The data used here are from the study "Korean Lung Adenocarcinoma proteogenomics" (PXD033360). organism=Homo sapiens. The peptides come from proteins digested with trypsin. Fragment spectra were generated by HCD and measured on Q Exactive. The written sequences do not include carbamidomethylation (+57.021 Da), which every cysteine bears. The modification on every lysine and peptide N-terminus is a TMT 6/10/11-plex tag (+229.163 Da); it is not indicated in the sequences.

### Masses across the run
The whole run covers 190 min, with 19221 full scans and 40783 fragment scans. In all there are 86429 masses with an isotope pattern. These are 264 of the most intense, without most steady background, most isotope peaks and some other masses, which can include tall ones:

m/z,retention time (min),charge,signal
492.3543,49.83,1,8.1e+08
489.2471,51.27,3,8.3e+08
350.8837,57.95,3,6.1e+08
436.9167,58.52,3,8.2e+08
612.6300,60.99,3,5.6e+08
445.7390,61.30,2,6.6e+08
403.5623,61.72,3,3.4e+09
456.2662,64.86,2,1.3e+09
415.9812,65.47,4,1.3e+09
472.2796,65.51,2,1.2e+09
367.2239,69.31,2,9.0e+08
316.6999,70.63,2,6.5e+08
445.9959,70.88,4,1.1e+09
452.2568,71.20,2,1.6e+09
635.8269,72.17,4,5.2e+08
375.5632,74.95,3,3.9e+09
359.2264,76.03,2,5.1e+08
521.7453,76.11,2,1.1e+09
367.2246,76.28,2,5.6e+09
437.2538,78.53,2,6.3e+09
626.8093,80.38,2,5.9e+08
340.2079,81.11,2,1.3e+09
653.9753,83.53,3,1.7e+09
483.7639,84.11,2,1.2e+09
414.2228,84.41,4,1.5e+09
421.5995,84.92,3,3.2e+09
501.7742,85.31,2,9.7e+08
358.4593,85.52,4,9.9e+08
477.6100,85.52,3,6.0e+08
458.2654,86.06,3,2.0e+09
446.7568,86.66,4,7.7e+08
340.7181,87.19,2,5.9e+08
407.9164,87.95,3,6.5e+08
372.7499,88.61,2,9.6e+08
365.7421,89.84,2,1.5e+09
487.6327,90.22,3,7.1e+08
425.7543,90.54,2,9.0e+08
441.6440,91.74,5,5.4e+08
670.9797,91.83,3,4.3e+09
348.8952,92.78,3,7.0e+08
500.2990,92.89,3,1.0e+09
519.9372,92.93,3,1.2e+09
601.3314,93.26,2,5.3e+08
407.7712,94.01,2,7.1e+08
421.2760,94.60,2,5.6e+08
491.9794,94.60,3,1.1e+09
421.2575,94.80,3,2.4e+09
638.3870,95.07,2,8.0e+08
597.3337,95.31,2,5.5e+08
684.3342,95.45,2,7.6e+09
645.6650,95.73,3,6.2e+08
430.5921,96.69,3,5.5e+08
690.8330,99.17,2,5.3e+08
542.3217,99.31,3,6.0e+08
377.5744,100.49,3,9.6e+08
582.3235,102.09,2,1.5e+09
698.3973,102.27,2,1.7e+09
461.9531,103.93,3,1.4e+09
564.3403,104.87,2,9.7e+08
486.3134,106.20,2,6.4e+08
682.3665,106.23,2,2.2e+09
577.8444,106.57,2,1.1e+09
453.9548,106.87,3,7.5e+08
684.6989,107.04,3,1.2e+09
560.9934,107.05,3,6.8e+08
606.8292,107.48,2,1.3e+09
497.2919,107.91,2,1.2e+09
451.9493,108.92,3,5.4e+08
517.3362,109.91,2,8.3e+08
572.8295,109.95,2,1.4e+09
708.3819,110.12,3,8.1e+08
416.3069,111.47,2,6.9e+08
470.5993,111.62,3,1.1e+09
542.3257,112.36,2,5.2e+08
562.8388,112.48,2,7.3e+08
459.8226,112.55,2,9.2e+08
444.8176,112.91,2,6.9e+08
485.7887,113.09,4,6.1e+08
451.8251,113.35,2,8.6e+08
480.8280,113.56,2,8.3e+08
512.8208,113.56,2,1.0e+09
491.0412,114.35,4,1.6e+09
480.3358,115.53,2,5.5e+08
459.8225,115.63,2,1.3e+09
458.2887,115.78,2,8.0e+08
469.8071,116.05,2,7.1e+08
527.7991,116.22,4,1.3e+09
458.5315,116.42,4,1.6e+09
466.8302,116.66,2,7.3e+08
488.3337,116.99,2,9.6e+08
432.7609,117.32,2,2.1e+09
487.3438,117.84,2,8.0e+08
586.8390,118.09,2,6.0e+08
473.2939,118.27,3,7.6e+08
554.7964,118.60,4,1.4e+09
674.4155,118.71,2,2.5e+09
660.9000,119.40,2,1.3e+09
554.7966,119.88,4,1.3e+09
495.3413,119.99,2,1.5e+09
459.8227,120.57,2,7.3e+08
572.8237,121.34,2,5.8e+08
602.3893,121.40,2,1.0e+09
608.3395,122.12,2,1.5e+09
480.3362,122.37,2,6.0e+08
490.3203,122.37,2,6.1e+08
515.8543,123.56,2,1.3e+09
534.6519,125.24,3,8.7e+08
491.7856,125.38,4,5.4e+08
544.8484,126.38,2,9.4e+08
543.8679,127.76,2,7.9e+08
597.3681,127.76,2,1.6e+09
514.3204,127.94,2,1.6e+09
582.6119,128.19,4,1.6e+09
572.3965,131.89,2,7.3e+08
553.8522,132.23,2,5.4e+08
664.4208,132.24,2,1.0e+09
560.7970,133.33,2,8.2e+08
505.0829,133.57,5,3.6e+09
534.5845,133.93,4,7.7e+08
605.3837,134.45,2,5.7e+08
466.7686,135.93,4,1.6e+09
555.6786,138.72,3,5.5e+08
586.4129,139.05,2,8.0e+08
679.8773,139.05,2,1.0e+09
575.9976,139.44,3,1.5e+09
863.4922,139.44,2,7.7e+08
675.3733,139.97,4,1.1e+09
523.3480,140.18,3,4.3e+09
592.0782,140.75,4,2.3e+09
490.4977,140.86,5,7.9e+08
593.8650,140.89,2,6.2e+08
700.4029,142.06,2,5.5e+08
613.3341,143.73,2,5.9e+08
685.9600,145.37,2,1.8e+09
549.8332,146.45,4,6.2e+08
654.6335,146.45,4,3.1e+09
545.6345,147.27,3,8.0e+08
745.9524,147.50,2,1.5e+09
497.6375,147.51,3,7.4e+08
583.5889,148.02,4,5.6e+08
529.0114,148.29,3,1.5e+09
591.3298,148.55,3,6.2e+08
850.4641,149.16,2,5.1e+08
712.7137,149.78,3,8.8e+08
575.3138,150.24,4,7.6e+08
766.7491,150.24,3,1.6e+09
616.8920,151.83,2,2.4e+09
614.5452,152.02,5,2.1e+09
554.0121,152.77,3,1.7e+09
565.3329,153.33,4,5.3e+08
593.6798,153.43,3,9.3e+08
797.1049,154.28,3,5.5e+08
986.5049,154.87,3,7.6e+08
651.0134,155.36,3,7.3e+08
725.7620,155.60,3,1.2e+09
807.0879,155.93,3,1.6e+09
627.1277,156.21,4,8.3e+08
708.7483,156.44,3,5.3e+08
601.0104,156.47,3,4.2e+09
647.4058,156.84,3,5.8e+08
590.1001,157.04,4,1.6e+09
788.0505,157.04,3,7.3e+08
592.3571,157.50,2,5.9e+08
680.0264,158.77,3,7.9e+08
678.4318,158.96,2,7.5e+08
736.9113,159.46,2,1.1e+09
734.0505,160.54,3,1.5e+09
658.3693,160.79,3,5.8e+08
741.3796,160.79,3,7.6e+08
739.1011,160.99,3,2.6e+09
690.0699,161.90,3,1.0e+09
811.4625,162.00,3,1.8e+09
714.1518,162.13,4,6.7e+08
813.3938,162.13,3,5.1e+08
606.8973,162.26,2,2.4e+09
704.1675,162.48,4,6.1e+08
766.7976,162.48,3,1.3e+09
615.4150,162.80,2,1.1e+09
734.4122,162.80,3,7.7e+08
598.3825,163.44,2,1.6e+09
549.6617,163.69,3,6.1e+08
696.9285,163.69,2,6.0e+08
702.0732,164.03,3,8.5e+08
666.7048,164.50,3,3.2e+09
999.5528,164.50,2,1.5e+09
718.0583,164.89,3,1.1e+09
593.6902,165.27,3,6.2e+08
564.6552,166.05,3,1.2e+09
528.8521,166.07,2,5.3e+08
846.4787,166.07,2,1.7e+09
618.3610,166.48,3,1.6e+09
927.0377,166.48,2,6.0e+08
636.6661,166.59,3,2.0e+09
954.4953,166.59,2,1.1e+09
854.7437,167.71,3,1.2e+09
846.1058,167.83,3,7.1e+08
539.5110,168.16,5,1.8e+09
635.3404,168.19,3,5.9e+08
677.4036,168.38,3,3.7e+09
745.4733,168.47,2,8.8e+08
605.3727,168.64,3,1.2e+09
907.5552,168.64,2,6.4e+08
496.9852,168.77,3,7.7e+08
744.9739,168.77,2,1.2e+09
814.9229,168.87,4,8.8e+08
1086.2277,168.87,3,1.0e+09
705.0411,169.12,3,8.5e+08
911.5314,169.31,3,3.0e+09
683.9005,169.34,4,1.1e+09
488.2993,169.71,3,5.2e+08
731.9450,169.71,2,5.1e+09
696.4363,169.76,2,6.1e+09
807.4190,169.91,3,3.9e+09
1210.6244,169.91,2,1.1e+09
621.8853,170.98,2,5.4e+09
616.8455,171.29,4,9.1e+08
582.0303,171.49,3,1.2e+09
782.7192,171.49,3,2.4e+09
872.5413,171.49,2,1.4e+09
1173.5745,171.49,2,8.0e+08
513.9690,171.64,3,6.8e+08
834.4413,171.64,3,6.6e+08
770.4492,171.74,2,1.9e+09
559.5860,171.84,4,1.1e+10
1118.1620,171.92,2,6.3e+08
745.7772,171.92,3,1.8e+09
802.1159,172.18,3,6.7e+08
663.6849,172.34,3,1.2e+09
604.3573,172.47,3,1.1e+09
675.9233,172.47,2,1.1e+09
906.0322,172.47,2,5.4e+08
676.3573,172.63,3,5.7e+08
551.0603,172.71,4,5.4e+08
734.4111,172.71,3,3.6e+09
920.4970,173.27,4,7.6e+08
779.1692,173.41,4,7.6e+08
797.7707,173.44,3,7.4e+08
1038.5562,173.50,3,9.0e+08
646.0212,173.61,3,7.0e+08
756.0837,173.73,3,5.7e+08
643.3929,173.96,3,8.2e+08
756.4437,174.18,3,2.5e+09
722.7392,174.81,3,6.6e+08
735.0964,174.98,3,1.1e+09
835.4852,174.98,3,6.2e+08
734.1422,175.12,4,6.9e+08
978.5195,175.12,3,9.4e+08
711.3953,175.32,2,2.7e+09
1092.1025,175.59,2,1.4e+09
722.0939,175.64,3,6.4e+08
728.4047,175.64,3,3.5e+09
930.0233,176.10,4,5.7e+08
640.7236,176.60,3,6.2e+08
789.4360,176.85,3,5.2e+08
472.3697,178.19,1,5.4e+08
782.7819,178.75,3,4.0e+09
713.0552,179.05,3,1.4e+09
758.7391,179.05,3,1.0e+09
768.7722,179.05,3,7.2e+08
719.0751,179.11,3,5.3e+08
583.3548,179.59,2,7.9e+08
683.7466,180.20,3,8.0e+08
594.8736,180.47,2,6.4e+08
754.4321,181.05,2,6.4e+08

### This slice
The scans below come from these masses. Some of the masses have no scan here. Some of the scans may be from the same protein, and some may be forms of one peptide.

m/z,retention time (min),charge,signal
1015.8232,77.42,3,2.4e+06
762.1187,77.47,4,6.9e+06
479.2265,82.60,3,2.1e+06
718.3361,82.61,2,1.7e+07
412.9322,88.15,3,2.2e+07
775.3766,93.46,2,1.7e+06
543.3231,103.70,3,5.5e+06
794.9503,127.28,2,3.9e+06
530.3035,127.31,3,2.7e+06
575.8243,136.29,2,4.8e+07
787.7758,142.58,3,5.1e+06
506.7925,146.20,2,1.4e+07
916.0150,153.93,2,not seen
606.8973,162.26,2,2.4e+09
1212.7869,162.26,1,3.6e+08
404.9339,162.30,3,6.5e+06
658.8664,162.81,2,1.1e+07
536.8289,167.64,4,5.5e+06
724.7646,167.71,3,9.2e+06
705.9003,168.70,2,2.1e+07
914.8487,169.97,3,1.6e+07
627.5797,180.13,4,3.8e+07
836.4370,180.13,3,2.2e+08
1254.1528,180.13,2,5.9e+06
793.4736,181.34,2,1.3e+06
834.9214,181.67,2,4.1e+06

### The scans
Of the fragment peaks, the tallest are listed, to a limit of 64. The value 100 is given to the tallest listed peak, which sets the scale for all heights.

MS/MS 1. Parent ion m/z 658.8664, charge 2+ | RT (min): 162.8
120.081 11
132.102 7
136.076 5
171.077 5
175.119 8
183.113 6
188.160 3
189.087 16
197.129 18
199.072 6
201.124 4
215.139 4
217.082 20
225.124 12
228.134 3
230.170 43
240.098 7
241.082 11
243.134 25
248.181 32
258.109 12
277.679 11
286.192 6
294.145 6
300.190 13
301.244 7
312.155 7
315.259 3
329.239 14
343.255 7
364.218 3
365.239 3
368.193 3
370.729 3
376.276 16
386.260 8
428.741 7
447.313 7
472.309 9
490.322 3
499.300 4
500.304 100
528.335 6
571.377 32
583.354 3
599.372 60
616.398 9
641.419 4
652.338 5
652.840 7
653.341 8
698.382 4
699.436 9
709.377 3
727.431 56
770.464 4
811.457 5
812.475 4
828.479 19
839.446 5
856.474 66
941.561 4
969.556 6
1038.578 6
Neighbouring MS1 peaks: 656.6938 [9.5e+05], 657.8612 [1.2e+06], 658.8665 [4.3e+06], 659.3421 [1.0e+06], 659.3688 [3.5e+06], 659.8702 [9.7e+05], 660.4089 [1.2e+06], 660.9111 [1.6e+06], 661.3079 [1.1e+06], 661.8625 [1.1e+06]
Proposed peptides:
  VGNVQELSEL (very high, 99%)
Protein: Collagen alpha-3(VI) chain (COL6A3, P12111)
Ion assignments:
  500.304 b3
  856.474 b6
  599.372 b4
  727.431 b5
  230.170 intact tag
  571.377 a4
  243.134 y2-H2O
  217.082 internal-SE
  828.479 a6
  189.087 internal-SE-CO
  329.239 b1
  258.109 internal-QE
  699.436 a5
  472.309 a3
  386.260 b2
  240.098 internal-QE-H2O
  132.102 y1
  301.244 a1
  969.556 b7
  1038.578 b8-H2O
  199.072 internal-SE-H2O
  183.113 internal-LS-H2O
  839.446 b6-NH3
  201.124 internal-LS
  941.561 a7
  228.134 internal-VQ

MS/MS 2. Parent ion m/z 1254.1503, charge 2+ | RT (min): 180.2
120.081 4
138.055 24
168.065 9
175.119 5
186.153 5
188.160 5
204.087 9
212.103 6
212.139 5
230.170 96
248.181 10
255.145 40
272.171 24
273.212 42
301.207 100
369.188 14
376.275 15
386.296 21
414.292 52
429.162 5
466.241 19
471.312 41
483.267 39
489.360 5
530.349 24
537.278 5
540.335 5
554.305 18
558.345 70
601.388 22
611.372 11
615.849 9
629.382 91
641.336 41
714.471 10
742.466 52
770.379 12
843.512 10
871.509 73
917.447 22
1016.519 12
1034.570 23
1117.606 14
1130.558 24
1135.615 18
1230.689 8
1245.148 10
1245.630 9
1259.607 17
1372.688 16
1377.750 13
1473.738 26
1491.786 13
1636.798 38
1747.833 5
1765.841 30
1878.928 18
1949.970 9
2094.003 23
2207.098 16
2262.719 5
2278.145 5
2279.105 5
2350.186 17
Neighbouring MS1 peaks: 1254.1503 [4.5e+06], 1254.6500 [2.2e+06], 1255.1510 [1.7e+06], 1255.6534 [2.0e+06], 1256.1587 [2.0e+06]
Proposed peptides:
  ALGSAIEYTIENVFESAPNPR (very high, 99%)
Protein: Collagen alpha-3(VI) chain (COL6A3, P12111)
Ion assignments:
  301.207 b1
  230.170 intact tag
  629.382 b5
  871.509 b7
  558.345 b4
  742.466 b6
  414.292 b2
  273.212 a1
  471.312 b3
  641.336 y6
  255.145 y2-NH3
  483.267 y4
  1636.798 y14
  1765.841 y15
  1473.738 y13
  1130.558 y10
  272.171 y2
  530.349 a4
  1034.570 b8
  2094.003 y19
  601.388 a5
  917.447 y8
  386.296 a2
  466.241 y4-NH3
  1135.615 b9
  554.305 y5
  1878.928 y16
  1259.607 y11
  2207.098 y20
  1372.688 y12
  369.188 y3-NH3
  1117.606 b9-H2O
  1377.750 b11
  1491.786 b12
  1016.519 y9
  770.379 y7
  611.372 b5-H2O
  843.512 a7
  1245.148 prec-H2O^2
  714.471 a6
  1949.970 y17
  1245.630 prec-NH3^2
  1230.689 b10-H2O
  212.103 internal-PN
  175.119 y1
  1747.833 y15-H2O
  537.278 y5-NH3
  540.335 b4-H2O
  120.081 Imm-F

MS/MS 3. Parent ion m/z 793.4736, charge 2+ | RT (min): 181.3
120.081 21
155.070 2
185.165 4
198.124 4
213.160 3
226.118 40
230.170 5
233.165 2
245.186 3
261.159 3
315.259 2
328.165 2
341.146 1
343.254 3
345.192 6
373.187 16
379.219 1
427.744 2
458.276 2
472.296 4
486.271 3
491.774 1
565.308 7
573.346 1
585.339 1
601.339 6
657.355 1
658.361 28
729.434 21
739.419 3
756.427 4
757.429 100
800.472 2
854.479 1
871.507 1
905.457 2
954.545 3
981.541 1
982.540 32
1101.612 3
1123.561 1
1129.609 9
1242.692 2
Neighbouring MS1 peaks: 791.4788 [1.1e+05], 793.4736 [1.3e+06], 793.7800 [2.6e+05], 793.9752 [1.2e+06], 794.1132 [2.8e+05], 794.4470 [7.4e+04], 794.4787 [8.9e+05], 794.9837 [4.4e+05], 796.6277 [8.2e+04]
Proposed peptides:
  IEEGVPQFLVLI (very high, 99%)
Protein: Collagen alpha-3(VI) chain (COL6A3, P12111)
Ion assignments:
  757.429 b5
  226.118 internal-PQ
  982.540 b7
  658.361 b4
  729.434 a5
  120.081 Imm-F
  373.187 internal-PQF
  1129.609 b8
  601.339 b3
  230.170 intact tag
  472.296 b2
  198.124 internal-PQ-CO
  185.165 internal-LV-CO
  343.254 b1
  245.186 y2
  954.545 a7
  486.271 internal-PQFL
  261.159 internal-FL
  1101.612 a8
  739.419 b5-H2O
  213.160 internal-LV
  233.165 internal-FL-CO
  315.259 a1
  1242.692 b9
  573.346 a3
  585.339 internal-PQFLV
  854.479 b6

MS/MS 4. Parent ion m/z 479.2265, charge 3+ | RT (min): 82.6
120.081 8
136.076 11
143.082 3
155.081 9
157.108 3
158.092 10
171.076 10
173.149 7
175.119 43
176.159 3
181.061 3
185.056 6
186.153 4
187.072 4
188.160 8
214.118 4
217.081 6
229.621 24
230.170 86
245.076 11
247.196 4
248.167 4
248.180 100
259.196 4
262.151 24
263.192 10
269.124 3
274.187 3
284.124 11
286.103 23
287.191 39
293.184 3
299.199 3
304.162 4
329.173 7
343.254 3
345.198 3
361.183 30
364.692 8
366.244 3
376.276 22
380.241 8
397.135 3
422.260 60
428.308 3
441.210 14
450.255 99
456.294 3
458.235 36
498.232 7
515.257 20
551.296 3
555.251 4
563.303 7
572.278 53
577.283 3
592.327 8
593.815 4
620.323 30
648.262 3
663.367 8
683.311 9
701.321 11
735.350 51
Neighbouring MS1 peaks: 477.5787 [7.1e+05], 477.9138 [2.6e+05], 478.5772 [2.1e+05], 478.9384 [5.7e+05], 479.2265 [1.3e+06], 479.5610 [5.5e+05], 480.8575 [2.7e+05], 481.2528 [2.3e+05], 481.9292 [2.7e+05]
Proposed peptides:
  GYP[Oxidation]GDEGGPGER (high, 90%)
Protein: Collagen alpha-3(VI) chain (COL6A3, P12111)
Ion assignments:
  450.255 b2
  230.170 intact tag
  422.260 a2
  572.278 y6
  735.350 b5
  175.119 y1
  287.191 b1
  458.235 y4
  620.323 b4
  361.183 y3
  229.621 y4^2
  286.103 internal-P[Oxidation]GD
  515.257 y5
  441.210 y4-NH3
  701.321 y7
  136.076 Imm-Y
  245.076 internal-DE
  284.124 internal-PGE
  158.092 y1-NH3
  171.076 internal-P[Oxidation]G
  683.311 y7-H2O
  155.081 internal-GP
  592.327 a4
  563.303 b3
  498.232 y5-NH3
  217.081 internal-DE-CO
  555.251 y6-NH3
  304.162 y2
  259.196 a1
  187.072 internal-EG
  269.124 internal-GGPG
  143.082 internal-P[Oxidation]G-CO
  157.108 y1-H2O

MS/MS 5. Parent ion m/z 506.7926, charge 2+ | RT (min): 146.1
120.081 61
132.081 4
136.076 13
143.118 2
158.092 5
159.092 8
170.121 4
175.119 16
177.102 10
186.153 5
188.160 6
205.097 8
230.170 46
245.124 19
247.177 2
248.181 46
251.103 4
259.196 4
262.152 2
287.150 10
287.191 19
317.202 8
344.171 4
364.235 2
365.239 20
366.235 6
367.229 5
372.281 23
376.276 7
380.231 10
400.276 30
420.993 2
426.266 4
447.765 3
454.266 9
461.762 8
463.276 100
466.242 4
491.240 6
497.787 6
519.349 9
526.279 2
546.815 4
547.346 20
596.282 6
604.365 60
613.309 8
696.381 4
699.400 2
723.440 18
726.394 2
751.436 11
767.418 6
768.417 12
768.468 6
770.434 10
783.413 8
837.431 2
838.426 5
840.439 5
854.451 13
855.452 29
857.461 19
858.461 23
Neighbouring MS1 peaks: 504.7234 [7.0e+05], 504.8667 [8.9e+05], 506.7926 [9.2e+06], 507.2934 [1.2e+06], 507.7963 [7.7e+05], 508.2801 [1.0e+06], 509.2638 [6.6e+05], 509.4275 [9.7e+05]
Proposed peptides:
  GIFGFRS (very high, 98%)
Protein: Signal recognition particle subunit SRP68 (SRP68, Q9UHB9)
Ion assignments:
  120.081 Imm-F
  604.365 b4
  230.170 intact tag
  400.276 b2
  372.281 a2
  547.346 b3
  287.191 b1
  245.124 y2-NH3
  723.440 a5
  751.436 b5
  519.349 a3
  613.309 y5
  497.787 prec-H2O^2
  596.282 y5-NH3
  259.196 a1
  466.242 y4
  262.152 y2
  726.394 y6

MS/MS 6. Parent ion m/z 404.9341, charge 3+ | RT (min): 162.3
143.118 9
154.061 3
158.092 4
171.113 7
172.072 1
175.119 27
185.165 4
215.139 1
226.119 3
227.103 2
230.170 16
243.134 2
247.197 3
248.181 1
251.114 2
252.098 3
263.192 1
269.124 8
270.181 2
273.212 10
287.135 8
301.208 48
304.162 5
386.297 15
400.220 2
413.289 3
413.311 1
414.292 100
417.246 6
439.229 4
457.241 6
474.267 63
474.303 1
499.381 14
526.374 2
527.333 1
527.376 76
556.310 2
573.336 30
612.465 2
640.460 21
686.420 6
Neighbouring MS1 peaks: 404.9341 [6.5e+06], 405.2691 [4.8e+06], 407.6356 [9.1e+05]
Proposed peptides:
  ALILVGLER (very high, 99%)
Protein: Collagen alpha-3(VI) chain (COL6A3, P12111)
Ion assignments:
  414.292 b2
  527.376 b3
  474.267 y4
  301.208 b1
  573.336 y5
  175.119 y1
  640.460 b4
  230.170 intact tag
  386.297 a2
  499.381 a3
  273.212 a1
  143.118 internal-GL-CO
  287.135 y2-NH3
  171.113 internal-GL
  686.420 y6
  457.241 y4-NH3
  417.246 y3
  304.162 y2
  158.092 y1-NH3
  612.465 a4
  556.310 y5-NH3
  270.181 internal-LVG
  243.134 internal-LE
  400.220 y3-NH3
  215.139 internal-LE-CO

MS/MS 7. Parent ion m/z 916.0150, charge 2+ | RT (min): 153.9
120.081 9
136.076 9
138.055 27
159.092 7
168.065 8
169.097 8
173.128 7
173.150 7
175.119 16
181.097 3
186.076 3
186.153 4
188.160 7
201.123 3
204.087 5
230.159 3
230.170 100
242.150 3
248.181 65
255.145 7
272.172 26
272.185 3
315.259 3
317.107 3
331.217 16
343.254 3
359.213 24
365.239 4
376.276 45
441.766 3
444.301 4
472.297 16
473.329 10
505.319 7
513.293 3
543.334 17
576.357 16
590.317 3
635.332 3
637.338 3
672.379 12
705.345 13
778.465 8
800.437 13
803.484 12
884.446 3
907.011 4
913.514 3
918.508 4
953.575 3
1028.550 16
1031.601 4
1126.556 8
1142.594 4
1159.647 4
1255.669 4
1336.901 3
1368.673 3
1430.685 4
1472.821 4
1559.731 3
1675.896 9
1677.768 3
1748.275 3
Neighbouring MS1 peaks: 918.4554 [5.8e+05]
Proposed peptides:
  ELAEQLDNIAEK (very high, 99%)
Protein: Collagen alpha-3(VI) chain (COL6A3, P12111)
Ion assignments:
  230.170 intact tag
  376.276 y1
  359.213 b1
  543.334 b3
  472.297 b2
  1028.550 b7
  331.217 a1
  576.357 y3
  800.437 b5
  803.484 y5
  672.379 b4
  505.319 y2
  1142.594 b8
  1472.821 y11
  444.301 a2
  1031.601 y7
  918.508 y6
  907.011 prec-H2O^2
  1159.647 y8
  1255.669 b9
  913.514 b6

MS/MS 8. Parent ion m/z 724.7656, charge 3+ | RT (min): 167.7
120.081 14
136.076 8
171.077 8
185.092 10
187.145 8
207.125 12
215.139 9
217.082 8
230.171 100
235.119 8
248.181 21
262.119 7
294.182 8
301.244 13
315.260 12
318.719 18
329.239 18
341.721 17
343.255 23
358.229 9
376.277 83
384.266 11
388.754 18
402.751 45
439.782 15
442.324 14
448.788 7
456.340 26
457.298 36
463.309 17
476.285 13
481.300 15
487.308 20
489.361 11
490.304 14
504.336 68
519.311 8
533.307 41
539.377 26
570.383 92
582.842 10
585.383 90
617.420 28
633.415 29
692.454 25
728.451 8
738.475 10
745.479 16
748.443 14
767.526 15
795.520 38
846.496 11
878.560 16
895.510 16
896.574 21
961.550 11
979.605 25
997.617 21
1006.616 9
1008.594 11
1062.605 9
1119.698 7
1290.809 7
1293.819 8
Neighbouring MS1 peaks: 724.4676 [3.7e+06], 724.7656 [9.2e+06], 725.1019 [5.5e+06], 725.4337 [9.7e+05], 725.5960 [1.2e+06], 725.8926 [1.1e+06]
Proposed peptides:
  LLT[Formyl]PITTLTSEQIQK (high, 85%)
  none of these (very low, 15%)
Protein: Collagen alpha-3(VI) chain (COL6A3, P12111)
Ion assignments:
  230.171 intact tag
  585.383 b3
  376.277 y1
  504.336 y2
  795.520 b5
  617.420 y3
  456.340 b2
  979.605 b7-H2O
  343.255 b1
  896.574 b6
  997.617 b7
  487.308 y2-NH3
  745.479 y4
  878.560 b6-H2O
  767.526 a5
  315.260 a1
  961.550 y6
  1062.605 y7
  728.451 y4-NH3

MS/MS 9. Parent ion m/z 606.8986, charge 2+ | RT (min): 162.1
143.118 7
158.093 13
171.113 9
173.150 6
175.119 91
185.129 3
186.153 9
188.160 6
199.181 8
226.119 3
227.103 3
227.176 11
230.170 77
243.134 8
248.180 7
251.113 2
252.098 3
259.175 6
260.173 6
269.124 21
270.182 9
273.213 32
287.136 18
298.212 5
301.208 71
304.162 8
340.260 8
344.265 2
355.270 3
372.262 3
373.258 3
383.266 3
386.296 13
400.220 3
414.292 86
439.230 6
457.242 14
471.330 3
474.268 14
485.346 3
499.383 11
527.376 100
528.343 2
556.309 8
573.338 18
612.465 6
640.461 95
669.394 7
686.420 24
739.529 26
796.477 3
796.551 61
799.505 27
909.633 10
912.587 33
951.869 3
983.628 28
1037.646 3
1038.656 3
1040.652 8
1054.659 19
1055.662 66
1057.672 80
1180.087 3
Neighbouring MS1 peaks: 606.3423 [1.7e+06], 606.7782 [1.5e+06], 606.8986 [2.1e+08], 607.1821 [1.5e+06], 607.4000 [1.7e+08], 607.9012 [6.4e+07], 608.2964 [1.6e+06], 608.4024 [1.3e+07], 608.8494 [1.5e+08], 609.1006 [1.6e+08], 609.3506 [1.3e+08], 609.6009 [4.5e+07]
The same neutral mass as scan 6, at another charge and at about the same time. The peaks in common include that scan's b2, b3, b4, y1, y2, y4, y5 and y6.
Proposed peptides:
  ALILVGLER (very high, 99%)
Protein: Collagen alpha-3(VI) chain (COL6A3, P12111)
Ion assignments:
  527.376 b3
  640.461 b4
  175.119 y1
  414.292 b2
  230.170 intact tag
  301.208 b1
  796.551 b6
  912.587 y8
  273.213 a1
  799.505 y7
  739.529 b5
  686.420 y6
  287.136 y2-NH3
  573.338 y5
  457.242 y4-NH3
  474.268 y4
  386.296 a2
  158.093 y1-NH3
  499.383 a3
  227.176 internal-LI
  909.633 b7
  171.113 internal-GL
  270.182 internal-LVG
  340.260 internal-LIL
  199.181 internal-LI-CO
  243.134 internal-LE
  304.162 y2
  556.309 y5-NH3
  143.118 internal-GL-CO
  669.394 y6-NH3
  612.465 a4
  400.220 y3-NH3
  383.266 internal-ILVG

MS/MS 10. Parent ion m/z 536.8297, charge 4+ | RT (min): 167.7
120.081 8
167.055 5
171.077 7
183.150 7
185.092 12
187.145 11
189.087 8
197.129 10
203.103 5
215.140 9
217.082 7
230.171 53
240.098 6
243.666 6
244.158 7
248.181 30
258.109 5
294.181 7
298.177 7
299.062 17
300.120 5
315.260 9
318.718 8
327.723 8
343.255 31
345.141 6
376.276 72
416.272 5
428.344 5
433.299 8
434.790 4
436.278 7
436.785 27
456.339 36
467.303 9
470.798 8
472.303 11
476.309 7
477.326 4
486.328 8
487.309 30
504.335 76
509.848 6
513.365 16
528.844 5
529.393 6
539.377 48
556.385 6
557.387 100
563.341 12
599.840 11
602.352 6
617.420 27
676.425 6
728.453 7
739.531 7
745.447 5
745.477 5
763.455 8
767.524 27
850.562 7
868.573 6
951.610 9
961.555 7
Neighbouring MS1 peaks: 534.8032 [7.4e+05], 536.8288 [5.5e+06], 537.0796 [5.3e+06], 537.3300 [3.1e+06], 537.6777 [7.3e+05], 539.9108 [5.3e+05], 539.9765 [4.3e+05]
Relative to scan 8, this peptide measures about 27.99 Da lighter. The peaks in common include scan 8's b1, b2, y1, y2, y3, y4 and y6. Moved by the same mass: that scan's b3 to 557.387, b5 to 767.524, b6 to 868.573.
Proposed peptides:
  LLTPITTLTSEQIQK (very high, 99%)
Protein: Collagen alpha-3(VI) chain (COL6A3, P12111)
Ion assignments:
  557.387 b3
  504.335 y2
  376.276 y1
  230.171 intact tag
  539.377 b3-H2O
  456.339 b2
  343.255 b1
  487.309 y2-NH3
  617.420 y3
  767.524 b5
  185.092 internal-TT-H2O
  187.145 internal-LT-CO
  197.129 internal-LT-H2O
  951.610 b7-H2O
  315.260 a1
  215.140 internal-LT
  486.328 y2-H2O
  189.087 internal-TS
  728.453 y4-NH3
  171.077 internal-TS-H2O
  850.562 b6-H2O
  244.158 y2-NH3^2
  217.082 internal-SE
  739.531 a5
  961.555 y6
  868.573 b6
  529.393 a3
  240.098 internal-EQ-H2O
  345.141 internal-SEQ
  203.103 internal-TT
  258.109 internal-EQ
  428.344 a2
  745.477 y4

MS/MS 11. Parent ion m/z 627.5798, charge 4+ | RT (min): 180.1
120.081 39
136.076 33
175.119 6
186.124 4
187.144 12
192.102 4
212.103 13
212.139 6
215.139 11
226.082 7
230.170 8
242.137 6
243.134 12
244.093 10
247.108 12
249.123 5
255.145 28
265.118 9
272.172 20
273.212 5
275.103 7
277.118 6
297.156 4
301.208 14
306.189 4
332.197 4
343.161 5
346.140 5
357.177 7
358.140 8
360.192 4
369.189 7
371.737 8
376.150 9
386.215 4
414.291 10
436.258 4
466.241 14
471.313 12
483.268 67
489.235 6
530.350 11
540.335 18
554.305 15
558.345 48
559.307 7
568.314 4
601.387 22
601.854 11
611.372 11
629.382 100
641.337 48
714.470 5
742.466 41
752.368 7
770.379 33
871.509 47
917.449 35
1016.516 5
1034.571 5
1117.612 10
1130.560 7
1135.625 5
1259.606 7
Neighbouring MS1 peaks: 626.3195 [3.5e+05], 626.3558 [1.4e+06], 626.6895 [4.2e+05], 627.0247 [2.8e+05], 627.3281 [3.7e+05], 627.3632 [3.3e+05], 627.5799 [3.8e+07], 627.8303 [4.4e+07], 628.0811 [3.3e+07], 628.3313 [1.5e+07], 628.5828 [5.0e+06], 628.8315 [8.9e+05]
Same neutral mass as scan 2, in a different charge state and at about the same time. Recurring here: that scan's y4, y5, y6, y7, y8, y9, y10 and y11.
Proposed peptides:
  ALGSAIEYTIENVFESAPNPR (very high, 99%)
Protein: Collagen alpha-3(VI) chain (COL6A3, P12111)
Ion assignments:
  629.382 b5
  483.268 y4
  641.337 y6
  558.345 b4
  871.509 b7
  742.466 b6
  120.081 Imm-F
  917.449 y8
  770.379 y7
  136.076 Imm-Y
  255.145 y2-NH3
  601.387 a5
  272.172 y2
  540.335 b4-H2O
  554.305 y5
  466.241 y4-NH3
  301.208 b1
  212.103 internal-PN
  471.313 b3
  187.144 internal-TI-CO
  247.108 internal-YT-H2O
  243.134 internal-IE
  611.372 b5-H2O
  215.139 internal-TI
  530.350 a4
  244.093 internal-EN
  1117.612 b9-H2O
  414.291 b2
  265.118 internal-YT
  230.170 intact tag
  752.368 y7-H2O
  1130.560 y10
  369.189 y3-NH3
  1259.606 y11
  226.082 internal-EN-H2O
  357.177 internal-IEN
  242.137 y4^2
  175.119 y1
  277.118 internal-FE
  714.470 a6
  273.212 a1
  1016.516 y9
  1034.571 b8
  1135.625 b9
  343.161 internal-ENV
  249.123 internal-FE-CO
  386.215 y3

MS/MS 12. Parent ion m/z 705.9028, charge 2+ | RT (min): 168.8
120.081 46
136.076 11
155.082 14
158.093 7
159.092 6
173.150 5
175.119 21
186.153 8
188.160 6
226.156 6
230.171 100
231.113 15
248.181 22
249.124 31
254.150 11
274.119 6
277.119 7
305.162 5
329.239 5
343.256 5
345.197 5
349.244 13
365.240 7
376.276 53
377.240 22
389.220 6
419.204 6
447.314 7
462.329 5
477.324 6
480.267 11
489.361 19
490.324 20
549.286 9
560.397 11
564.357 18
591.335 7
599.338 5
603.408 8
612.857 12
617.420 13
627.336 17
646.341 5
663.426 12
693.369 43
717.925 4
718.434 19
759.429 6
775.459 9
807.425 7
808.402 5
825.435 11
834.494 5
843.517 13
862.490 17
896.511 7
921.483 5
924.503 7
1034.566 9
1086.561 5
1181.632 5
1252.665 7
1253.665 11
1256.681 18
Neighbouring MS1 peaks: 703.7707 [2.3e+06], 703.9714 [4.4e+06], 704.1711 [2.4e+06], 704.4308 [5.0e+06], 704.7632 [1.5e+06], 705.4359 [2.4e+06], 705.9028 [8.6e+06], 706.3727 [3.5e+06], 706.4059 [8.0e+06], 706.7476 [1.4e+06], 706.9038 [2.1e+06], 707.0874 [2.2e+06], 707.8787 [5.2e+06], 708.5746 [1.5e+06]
Proposed peptides:
  FLLDGSINFR (very high, 99%)
Protein: Collagen alpha-3(VI) chain (COL6A3, P12111)
Ion assignments:
  230.171 intact tag
  120.081 Imm-F
  693.369 y6
  377.240 b1
  175.119 y1
  490.324 b2
  718.434 b4
  862.490 b6
  349.244 a1
  1034.566 y9
  775.459 b5
  603.408 b3
  158.093 y1-NH3
  419.204 y3-NH3
  921.483 y8
  834.494 a6
  462.329 a2
  808.402 y7
  305.162 y2-NH3

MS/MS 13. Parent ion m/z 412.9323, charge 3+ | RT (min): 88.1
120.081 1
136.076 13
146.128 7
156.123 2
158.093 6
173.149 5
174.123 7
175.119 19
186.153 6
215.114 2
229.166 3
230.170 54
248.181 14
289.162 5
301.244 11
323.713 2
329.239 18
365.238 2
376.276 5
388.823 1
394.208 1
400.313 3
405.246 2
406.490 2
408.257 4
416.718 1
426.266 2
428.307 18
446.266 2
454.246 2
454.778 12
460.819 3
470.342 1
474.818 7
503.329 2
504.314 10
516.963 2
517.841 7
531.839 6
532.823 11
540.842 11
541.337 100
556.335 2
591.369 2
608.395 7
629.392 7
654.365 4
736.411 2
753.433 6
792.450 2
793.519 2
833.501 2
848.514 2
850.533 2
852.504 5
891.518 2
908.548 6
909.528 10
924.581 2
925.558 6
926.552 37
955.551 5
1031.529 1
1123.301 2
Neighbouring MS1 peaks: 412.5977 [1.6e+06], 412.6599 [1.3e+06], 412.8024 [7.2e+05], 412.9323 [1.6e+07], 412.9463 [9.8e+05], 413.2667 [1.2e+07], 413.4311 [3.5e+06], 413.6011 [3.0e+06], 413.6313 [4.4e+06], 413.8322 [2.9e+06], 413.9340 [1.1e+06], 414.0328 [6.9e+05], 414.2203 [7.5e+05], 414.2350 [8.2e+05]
Proposed peptides:
  VVYKGGR (very high, 99%)
Protein: Collagen alpha-3(VI) chain (COL6A3, P12111)
Ion assignments:
  230.170 intact tag
  175.119 y1
  329.239 b1
  428.307 b2
  136.076 Imm-Y
  454.778 y6^2
  301.244 a1
  474.818 b4^2
  629.392 y4-NH3
  531.839 b6^2
  158.093 y1-NH3
  908.548 y6
  289.162 y3
  400.313 a2
  503.329 b5^2
  405.246 y5^2
  891.518 y6-NH3
  792.450 y5-NH3
  323.713 y4^2
  446.266 y6-NH3^2
  215.114 y2-NH3
  591.369 b3

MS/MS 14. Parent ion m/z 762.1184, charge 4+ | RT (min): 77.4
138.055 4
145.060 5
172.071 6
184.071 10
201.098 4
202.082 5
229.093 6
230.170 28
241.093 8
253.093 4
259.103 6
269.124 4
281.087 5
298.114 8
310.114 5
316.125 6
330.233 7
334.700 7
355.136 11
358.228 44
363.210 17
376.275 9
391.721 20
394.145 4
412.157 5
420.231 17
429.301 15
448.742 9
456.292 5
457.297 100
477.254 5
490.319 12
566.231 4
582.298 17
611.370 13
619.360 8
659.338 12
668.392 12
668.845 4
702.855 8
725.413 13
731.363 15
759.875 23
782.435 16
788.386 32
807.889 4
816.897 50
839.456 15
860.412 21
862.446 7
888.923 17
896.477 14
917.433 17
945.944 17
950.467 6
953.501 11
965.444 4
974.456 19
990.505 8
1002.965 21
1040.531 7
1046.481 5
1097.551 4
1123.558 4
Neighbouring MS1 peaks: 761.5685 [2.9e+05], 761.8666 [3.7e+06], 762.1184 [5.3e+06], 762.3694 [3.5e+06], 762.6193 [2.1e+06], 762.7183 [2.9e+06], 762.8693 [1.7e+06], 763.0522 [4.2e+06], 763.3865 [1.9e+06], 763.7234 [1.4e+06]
Proposed peptides:
  QVPGGGGGGGSGGGGGSGGGGSGGGRGAGGEENK isolated at M+1 (very high, 99%)
Protein: Signal recognition particle subunit SRP68 (SRP68, Q9UHB9)
Ion assignments:
  457.297 b2
  816.897 y17^2
  358.228 b1
  788.386 y16^2
  230.170 intact tag
  759.875 y15^2
  860.412 y18^2
  1002.965 y23^2
  974.456 y22^2
  917.433 y20^2
  888.923 y19^2
  945.944 y21^2
  782.435 b7
  731.363 y14^2
  429.301 a2
  839.456 b8
  896.477 b9
  725.413 b6
  611.370 b4
  668.392 b5
  659.338 y12^2
  490.319 y2
  953.501 b10
  184.071 internal-GGS-H2O
  376.275 y1
  702.855 y13^2
  619.360 y3
  990.505 y8
  862.446 y6
  1040.531 b11
  330.233 a1
  229.093 internal-GGGG
  172.071 internal-GGG
  259.103 internal-GGGS
  202.082 internal-GGS
  145.060 internal-GS
  1046.481 y24^2
  965.444 y22-H2O^2
  1097.551 b12
  807.889 y17-H2O^2
  269.124 internal-PGGG

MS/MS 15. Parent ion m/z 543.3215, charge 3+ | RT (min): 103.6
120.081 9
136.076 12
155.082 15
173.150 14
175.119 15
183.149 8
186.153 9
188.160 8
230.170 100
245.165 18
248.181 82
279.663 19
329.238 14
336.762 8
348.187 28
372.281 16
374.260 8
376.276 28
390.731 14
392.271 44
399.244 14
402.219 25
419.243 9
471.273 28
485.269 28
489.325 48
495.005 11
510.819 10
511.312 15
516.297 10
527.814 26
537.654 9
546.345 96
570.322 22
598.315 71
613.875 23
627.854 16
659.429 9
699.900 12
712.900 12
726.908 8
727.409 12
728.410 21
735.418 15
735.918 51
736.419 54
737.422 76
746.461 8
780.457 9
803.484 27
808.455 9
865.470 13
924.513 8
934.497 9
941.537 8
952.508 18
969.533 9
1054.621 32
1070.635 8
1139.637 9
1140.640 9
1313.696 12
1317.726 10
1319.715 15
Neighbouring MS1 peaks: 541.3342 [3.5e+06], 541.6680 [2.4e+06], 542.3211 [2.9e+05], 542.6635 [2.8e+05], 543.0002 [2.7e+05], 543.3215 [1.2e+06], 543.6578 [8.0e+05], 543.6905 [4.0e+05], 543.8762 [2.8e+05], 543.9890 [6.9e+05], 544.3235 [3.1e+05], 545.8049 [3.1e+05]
Proposed peptides:
  GDRGPIGSIGP[Oxidation]K (high, 90%)
Protein: Collagen alpha-3(VI) chain (COL6A3, P12111)
Ion assignments:
  230.170 intact tag
  546.345 y3
  598.315 b4-NH3
  489.325 y2
  376.276 y1
  348.187 b5-NH3^2
  485.269 b8^2
  803.484 y6
  402.219 b2
  613.875 y10^2
  570.322 b10^2
  279.663 b3^2
  952.508 b8-NH3
  245.165 y2^2
  865.470 b7-NH3
  808.455 b6-NH3
  1140.640 b10 iso1
  659.429 y4
  1139.637 b10
  969.533 b8
  941.537 a8
  746.461 y5
  1070.635 y9

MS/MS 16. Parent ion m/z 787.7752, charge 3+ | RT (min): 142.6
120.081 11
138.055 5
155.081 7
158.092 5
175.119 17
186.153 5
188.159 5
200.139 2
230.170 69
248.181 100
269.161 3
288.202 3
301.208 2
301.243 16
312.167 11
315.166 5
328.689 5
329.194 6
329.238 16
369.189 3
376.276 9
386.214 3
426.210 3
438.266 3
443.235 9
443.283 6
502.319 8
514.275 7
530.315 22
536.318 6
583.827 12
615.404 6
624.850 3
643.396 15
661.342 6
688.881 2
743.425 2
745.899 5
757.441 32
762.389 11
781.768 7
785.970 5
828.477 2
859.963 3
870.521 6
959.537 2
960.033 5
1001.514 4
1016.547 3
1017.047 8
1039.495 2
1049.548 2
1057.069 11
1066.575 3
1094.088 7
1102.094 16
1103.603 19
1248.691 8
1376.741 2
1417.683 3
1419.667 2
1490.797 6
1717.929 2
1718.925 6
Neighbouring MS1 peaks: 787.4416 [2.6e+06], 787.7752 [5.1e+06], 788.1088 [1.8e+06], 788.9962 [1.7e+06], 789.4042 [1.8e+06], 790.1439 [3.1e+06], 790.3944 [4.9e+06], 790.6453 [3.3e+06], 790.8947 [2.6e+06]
Proposed peptides:
  SVNIKEICW[Oxidation]NLQNIR (very low, 35%)
  none of these (moderate, 65%)
Protein: Serrate RNA effector molecule homolog (SRRT, Q9BXP5), if the peptide is right
Ion assignments:
  230.170 intact tag
  757.441 y6
  530.315 b3
  175.119 y1
  643.396 b4
  502.319 a3
  1094.088 b14^2
  781.768 prec-H2O^3
  1718.925 b10
  615.404 a4
  158.092 y1-NH3
  859.963 b10^2
  288.202 y2

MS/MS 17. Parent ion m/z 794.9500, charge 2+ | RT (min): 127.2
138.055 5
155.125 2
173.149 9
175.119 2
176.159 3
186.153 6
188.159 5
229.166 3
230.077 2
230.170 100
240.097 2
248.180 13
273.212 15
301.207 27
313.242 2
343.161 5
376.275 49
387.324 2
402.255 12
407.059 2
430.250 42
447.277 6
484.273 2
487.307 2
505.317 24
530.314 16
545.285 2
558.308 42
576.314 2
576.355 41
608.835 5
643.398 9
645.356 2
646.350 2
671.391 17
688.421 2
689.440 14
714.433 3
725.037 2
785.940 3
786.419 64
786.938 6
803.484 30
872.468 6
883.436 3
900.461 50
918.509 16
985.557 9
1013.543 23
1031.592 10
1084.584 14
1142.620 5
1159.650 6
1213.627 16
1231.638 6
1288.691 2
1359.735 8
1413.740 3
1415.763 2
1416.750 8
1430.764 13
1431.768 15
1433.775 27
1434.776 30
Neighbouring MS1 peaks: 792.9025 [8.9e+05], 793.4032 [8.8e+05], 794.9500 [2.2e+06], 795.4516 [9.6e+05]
Against scan 7, the neutral mass is about 242.13 Da lighter. Recurring here: that scan's y1, y2, y3, y5, y6, y7 and y8. Moved by the same mass: that scan's b3 to 301.207 (b1 here), b4 to 430.250 (b2 here), b5 to 558.308 (b3 here), b6 to 671.391 (b4 here), b7 to 786.419 (b5 here).
Proposed peptides:
  AEQLDNIAEK (very high, 99%)
Protein: Collagen alpha-3(VI) chain (COL6A3, P12111)
Ion assignments:
  230.170 intact tag
  786.419 b5
  900.461 b6
  376.275 y1
  430.250 b2
  558.308 b3
  576.355 y3
  803.484 y5
  301.207 b1
  505.317 y2
  1013.543 b7
  671.391 b4
  1213.627 b9
  918.509 y6
  530.314 a3
  273.212 a1
  689.440 y4
  1084.584 b8
  402.255 a2
  1031.592 y7
  643.398 a4
  985.557 a7
  1159.650 y8
  872.468 a6
  343.161 internal-LDN
  1142.620 y8-NH3
  883.436 b6-NH3
  785.940 prec-H2O^2
  1288.691 y9
  487.307 y2-H2O
  230.077 internal-DN

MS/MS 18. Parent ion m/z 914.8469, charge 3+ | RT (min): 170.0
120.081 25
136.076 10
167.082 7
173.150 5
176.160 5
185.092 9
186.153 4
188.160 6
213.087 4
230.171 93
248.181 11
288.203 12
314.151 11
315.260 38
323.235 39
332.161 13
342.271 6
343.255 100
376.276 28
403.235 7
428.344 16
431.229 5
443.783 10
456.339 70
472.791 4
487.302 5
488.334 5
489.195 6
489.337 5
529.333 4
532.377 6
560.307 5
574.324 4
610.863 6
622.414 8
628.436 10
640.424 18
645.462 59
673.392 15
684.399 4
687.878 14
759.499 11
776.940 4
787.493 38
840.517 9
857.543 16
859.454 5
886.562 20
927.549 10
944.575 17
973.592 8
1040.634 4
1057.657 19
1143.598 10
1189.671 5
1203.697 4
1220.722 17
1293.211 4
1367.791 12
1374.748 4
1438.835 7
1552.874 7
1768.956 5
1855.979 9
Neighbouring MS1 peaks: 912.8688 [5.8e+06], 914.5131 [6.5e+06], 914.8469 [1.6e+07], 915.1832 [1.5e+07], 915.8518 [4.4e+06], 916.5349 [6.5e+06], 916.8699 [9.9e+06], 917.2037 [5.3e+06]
Proposed peptides:
  LLPSFVSSENAFYLSPDIRK isolated at M+1 (very high, 99%)
Protein: Collagen alpha-3(VI) chain (COL6A3, P12111)
Ion assignments:
  343.255 b1
  230.171 intact tag
  456.339 b2
  645.462 y3
  323.235 y3^2
  787.493 b5
  315.260 a1
  376.276 y1
  120.081 Imm-F
  886.562 b6
  1057.657 y7
  640.424 b4
  944.575 y6
  1220.722 y8
  428.344 a2
  857.543 y5
  332.161 internal-PSF
  1367.791 y9
  314.151 internal-PSF-H2O
  759.499 a5
  1143.598 y18^2
  927.549 y6-NH3
  628.436 y3-NH3
  136.076 Imm-Y
  1855.979 y14
  185.092 internal-PS
  840.517 y5-NH3
  973.592 b7
  622.414 b4-H2O
  1552.874 y11
  1438.835 y10
  167.082 internal-PS-H2O
  532.377 y2
  610.863 y8^2
  431.229 internal-PSFV
  1768.956 y13
  1189.671 b9
  213.087 internal-PD
  776.940 y11^2
  472.791 y6^2
  1203.697 y8-NH3
  1040.634 y7-NH3
  684.399 y9^2
  529.333 y7^2
  1374.748 b11

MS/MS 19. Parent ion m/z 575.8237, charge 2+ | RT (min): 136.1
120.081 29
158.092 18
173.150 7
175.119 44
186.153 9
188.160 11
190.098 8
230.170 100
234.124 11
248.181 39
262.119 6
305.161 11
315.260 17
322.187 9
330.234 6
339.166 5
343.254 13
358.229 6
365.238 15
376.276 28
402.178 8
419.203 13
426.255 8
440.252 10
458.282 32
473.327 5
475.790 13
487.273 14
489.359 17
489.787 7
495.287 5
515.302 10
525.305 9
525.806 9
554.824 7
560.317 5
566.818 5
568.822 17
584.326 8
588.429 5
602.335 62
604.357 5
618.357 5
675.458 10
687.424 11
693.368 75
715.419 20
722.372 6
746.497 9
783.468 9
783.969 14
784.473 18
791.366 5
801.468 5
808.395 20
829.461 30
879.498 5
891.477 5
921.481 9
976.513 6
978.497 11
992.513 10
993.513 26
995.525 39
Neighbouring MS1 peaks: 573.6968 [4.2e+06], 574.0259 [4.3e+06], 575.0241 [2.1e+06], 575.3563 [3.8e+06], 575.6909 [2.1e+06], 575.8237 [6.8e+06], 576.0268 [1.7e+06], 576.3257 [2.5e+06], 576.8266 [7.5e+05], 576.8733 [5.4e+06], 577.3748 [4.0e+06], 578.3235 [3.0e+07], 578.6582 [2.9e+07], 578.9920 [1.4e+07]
Against scan 12, this peptide measures about 260.16 Da lighter. The peaks in common include scan 12's y1, y6 and y7. Moved by the same mass: that scan's b3 to 343.254 (b1 here), b4 to 458.282 (b2 here), b5 to 515.302 (b3 here), b6 to 602.335 (b4 here).
Proposed peptides:
  LDGSINFR (very high, 99%)
Protein: Collagen alpha-3(VI) chain (COL6A3, P12111)
Ion assignments:
  230.170 intact tag
  693.368 y6
  602.335 b4
  175.119 y1
  458.282 b2
  829.461 b6
  120.081 Imm-F
  808.395 y7
  715.419 b5
  158.092 y1-NH3
  315.260 a1
  419.203 y3-NH3
  343.254 b1
  687.424 a5
  234.124 internal-NF-CO
  305.161 y2-NH3
  515.302 b3
  322.187 y2
  584.326 b4-H2O
  262.119 internal-NF
  801.468 a6
  791.366 y7-NH3
  566.818 prec-H2O^2

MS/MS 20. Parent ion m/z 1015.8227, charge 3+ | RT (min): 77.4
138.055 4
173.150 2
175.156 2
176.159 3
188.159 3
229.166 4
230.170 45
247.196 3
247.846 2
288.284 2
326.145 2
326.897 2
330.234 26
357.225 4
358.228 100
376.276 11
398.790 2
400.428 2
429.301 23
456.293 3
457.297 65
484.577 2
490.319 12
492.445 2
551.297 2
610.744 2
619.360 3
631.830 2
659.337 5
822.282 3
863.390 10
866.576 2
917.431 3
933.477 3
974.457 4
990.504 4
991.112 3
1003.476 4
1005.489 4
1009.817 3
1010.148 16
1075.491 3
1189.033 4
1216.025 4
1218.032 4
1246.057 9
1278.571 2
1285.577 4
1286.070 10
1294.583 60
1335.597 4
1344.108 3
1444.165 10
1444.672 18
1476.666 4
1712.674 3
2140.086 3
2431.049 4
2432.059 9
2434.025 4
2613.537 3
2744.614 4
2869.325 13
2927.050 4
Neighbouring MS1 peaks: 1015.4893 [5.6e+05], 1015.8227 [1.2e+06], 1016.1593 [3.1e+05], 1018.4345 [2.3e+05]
Proposed peptides:
  QVPGGGGGGGSGGGGGSGGGGSGGGRGAGGEENK isolated at M+1 (high, 90%)
Protein: Signal recognition particle subunit SRP68 (SRP68, Q9UHB9)
Ion assignments:
  358.228 b1
  457.297 b2
  1294.583 y32^2
  230.170 intact tag
  330.234 a1
  429.301 a2
  1010.148 prec-NH3^3 iso1
  490.319 y2
  376.276 y1
  1286.070 y32-NH3^2
  863.390 y32^3
  1246.057 y31^2
  659.337 y12^2
  1335.597 y33-NH3^2
  1189.033 y29^2
  990.504 y8
  1285.577 y32-H2O^2
  974.457 y22^2
  1009.817 prec-NH3^3
  1344.108 y33^2
  619.360 y3
  933.477 y7
  917.431 y20^2
  326.145 internal-PGGGG

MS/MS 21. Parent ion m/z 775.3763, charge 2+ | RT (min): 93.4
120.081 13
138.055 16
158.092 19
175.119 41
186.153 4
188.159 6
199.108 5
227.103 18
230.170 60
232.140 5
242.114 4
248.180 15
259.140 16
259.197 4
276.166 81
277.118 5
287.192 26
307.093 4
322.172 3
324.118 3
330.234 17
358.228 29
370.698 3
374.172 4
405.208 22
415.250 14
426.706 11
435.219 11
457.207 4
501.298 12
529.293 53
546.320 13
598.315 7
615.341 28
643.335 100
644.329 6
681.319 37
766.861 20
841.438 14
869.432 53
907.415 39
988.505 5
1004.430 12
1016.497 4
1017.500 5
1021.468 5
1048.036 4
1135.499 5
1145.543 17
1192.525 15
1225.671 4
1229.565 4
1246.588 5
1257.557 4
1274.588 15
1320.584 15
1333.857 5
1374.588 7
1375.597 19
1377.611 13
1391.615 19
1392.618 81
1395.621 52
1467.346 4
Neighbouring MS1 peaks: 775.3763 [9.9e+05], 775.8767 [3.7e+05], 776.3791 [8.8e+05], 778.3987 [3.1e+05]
Proposed peptides:
  GAGNNPEFEETR (very high, 99%)
Protein: LIM domain-containing protein 1 (LIMD1, Q9UGP4)
Ion assignments:
  643.335 b5
  276.166 y2
  230.170 intact tag
  529.293 b4
  869.432 b7
  175.119 y1
  907.415 y7
  681.319 y5
  358.228 b2
  615.341 a5
  287.192 b1
  405.208 y3
  766.861 prec-NH3^2
  158.092 y1-NH3
  227.103 internal-PE
  1145.543 b9
  330.234 a2
  259.140 y2-NH3
  1192.525 y10
  1274.588 b10
  415.250 b3
  841.438 a7
  120.081 Imm-F
  1004.430 y8-NH3
  501.298 a4
  1246.588 a10
  199.108 internal-PE-CO
  277.118 internal-EF
  988.505 a8
  1135.499 y9
  1017.500 b8 iso1
  1257.557 b10-NH3
  374.172 internal-PEF
  259.197 a1
  1016.497 b8

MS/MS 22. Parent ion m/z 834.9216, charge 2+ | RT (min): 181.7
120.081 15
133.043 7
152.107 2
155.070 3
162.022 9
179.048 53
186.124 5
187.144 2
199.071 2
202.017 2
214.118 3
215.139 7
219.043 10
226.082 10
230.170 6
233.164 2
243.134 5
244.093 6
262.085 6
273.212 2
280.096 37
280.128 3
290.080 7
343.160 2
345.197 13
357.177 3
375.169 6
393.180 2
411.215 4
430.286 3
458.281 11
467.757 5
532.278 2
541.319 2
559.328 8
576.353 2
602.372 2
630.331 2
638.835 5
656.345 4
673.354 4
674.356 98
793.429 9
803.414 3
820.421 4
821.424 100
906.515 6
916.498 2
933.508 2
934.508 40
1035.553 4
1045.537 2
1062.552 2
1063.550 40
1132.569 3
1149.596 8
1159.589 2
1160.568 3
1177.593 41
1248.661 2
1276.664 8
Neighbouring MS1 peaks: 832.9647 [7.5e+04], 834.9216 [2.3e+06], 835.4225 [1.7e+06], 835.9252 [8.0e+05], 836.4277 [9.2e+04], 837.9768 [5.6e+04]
Proposed peptides:
  DLTDFLENVLTC (very high, 99%)
Protein: Collagen alpha-3(VI) chain (COL6A3, P12111)
Ion assignments:
  821.424 b5
  674.356 b4
  179.048 y1
  1177.593 b8
  934.508 b6
  1063.550 b7
  280.096 y2
  120.081 Imm-F
  345.197 b1
  458.281 b2
  226.082 internal-EN-H2O
  793.429 a5
  559.328 b3
  1276.664 b9
  1149.596 a8
  215.139 internal-LT
  133.043 Imm-C(cam)
  375.169 y3-H2O
  906.515 a6
  230.170 intact tag
  244.093 internal-EN
  262.085 y2-H2O
  243.134 internal-LE
  186.124 internal-NV-CO
  656.345 b4-H2O
  1035.553 a7
  357.177 internal-LEN
  430.286 a2
  1160.568 b8-NH3
  214.118 internal-NV
  803.414 b5-H2O
  1248.661 a9
  393.180 y3
  187.144 internal-LT-CO
  343.160 internal-ENV
  1159.589 b8-H2O
  1045.537 b7-H2O
  541.319 b3-H2O
  916.498 b6-H2O

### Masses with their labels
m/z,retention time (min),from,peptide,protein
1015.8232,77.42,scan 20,QVPGGGGGGGSGGGGGSGGGGSGGGRGAGGEENK isolated at M+1,SRP68
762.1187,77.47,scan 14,QVPGGGGGGGSGGGGGSGGGGSGGGRGAGGEENK isolated at M+1,SRP68
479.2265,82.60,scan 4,GYP[Oxidation]GDEGGPGER,COL6A3
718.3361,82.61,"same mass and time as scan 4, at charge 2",GYP[Oxidation]GDEGGPGER,COL6A3
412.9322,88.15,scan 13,VVYKGGR,COL6A3
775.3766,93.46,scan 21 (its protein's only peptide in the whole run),GAGNNPEFEETR,LIMD1 (rests on one peptide)
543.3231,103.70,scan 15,GDRGPIGSIGP[Oxidation]K,COL6A3
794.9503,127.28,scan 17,AEQLDNIAEK,COL6A3
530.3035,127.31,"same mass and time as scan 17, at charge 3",AEQLDNIAEK,COL6A3
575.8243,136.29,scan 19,LDGSINFR,COL6A3
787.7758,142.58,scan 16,SVNIKEICW[Oxidation]NLQNIR (only a guess),"SRRT, if the peptide is right"
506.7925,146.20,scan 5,GIFGFRS,SRP68
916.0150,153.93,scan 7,ELAEQLDNIAEK,COL6A3
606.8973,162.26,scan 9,ALILVGLER,COL6A3
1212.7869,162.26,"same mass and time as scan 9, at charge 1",ALILVGLER,COL6A3
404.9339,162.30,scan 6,ALILVGLER,COL6A3
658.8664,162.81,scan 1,VGNVQELSEL,COL6A3
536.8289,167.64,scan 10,LLTPITTLTSEQIQK,COL6A3
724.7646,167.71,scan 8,LLT[Formyl]PITTLTSEQIQK,COL6A3
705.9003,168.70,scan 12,FLLDGSINFR,COL6A3
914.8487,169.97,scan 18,LLPSFVSSENAFYLSPDIRK isolated at M+1,COL6A3
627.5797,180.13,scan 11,ALGSAIEYTIENVFESAPNPR,COL6A3
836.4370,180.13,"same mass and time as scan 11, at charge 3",ALGSAIEYTIENVFESAPNPR,COL6A3
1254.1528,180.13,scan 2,ALGSAIEYTIENVFESAPNPR,COL6A3
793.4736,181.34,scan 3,IEEGVPQFLVLI,COL6A3
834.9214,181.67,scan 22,DLTDFLENVLTC,COL6A3

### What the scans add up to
- Scans 1, 2, 3, 4, 6, 7, 8, 9, 10, 11, 12, 13, 15, 17, 18, 19 and 22: 14 peptides of Collagen alpha-3(VI) chain (COL6A3, P12111). These scans cover residues 1332-1343, 1404-1418, 1642-1651, 1709-1715, 1799-1808, 1976-1984, 2016-2027, 2041-2052, 2062-2073, 2573-2584, 2714-2734 and 2815-2834 of its 3177 residues.
- Scans 5, 14 and 20: 2 peptides of Signal recognition particle subunit SRP68 (SRP68, Q9UHB9). These scans cover residues 6-39 and 621-627 of its 627 residues.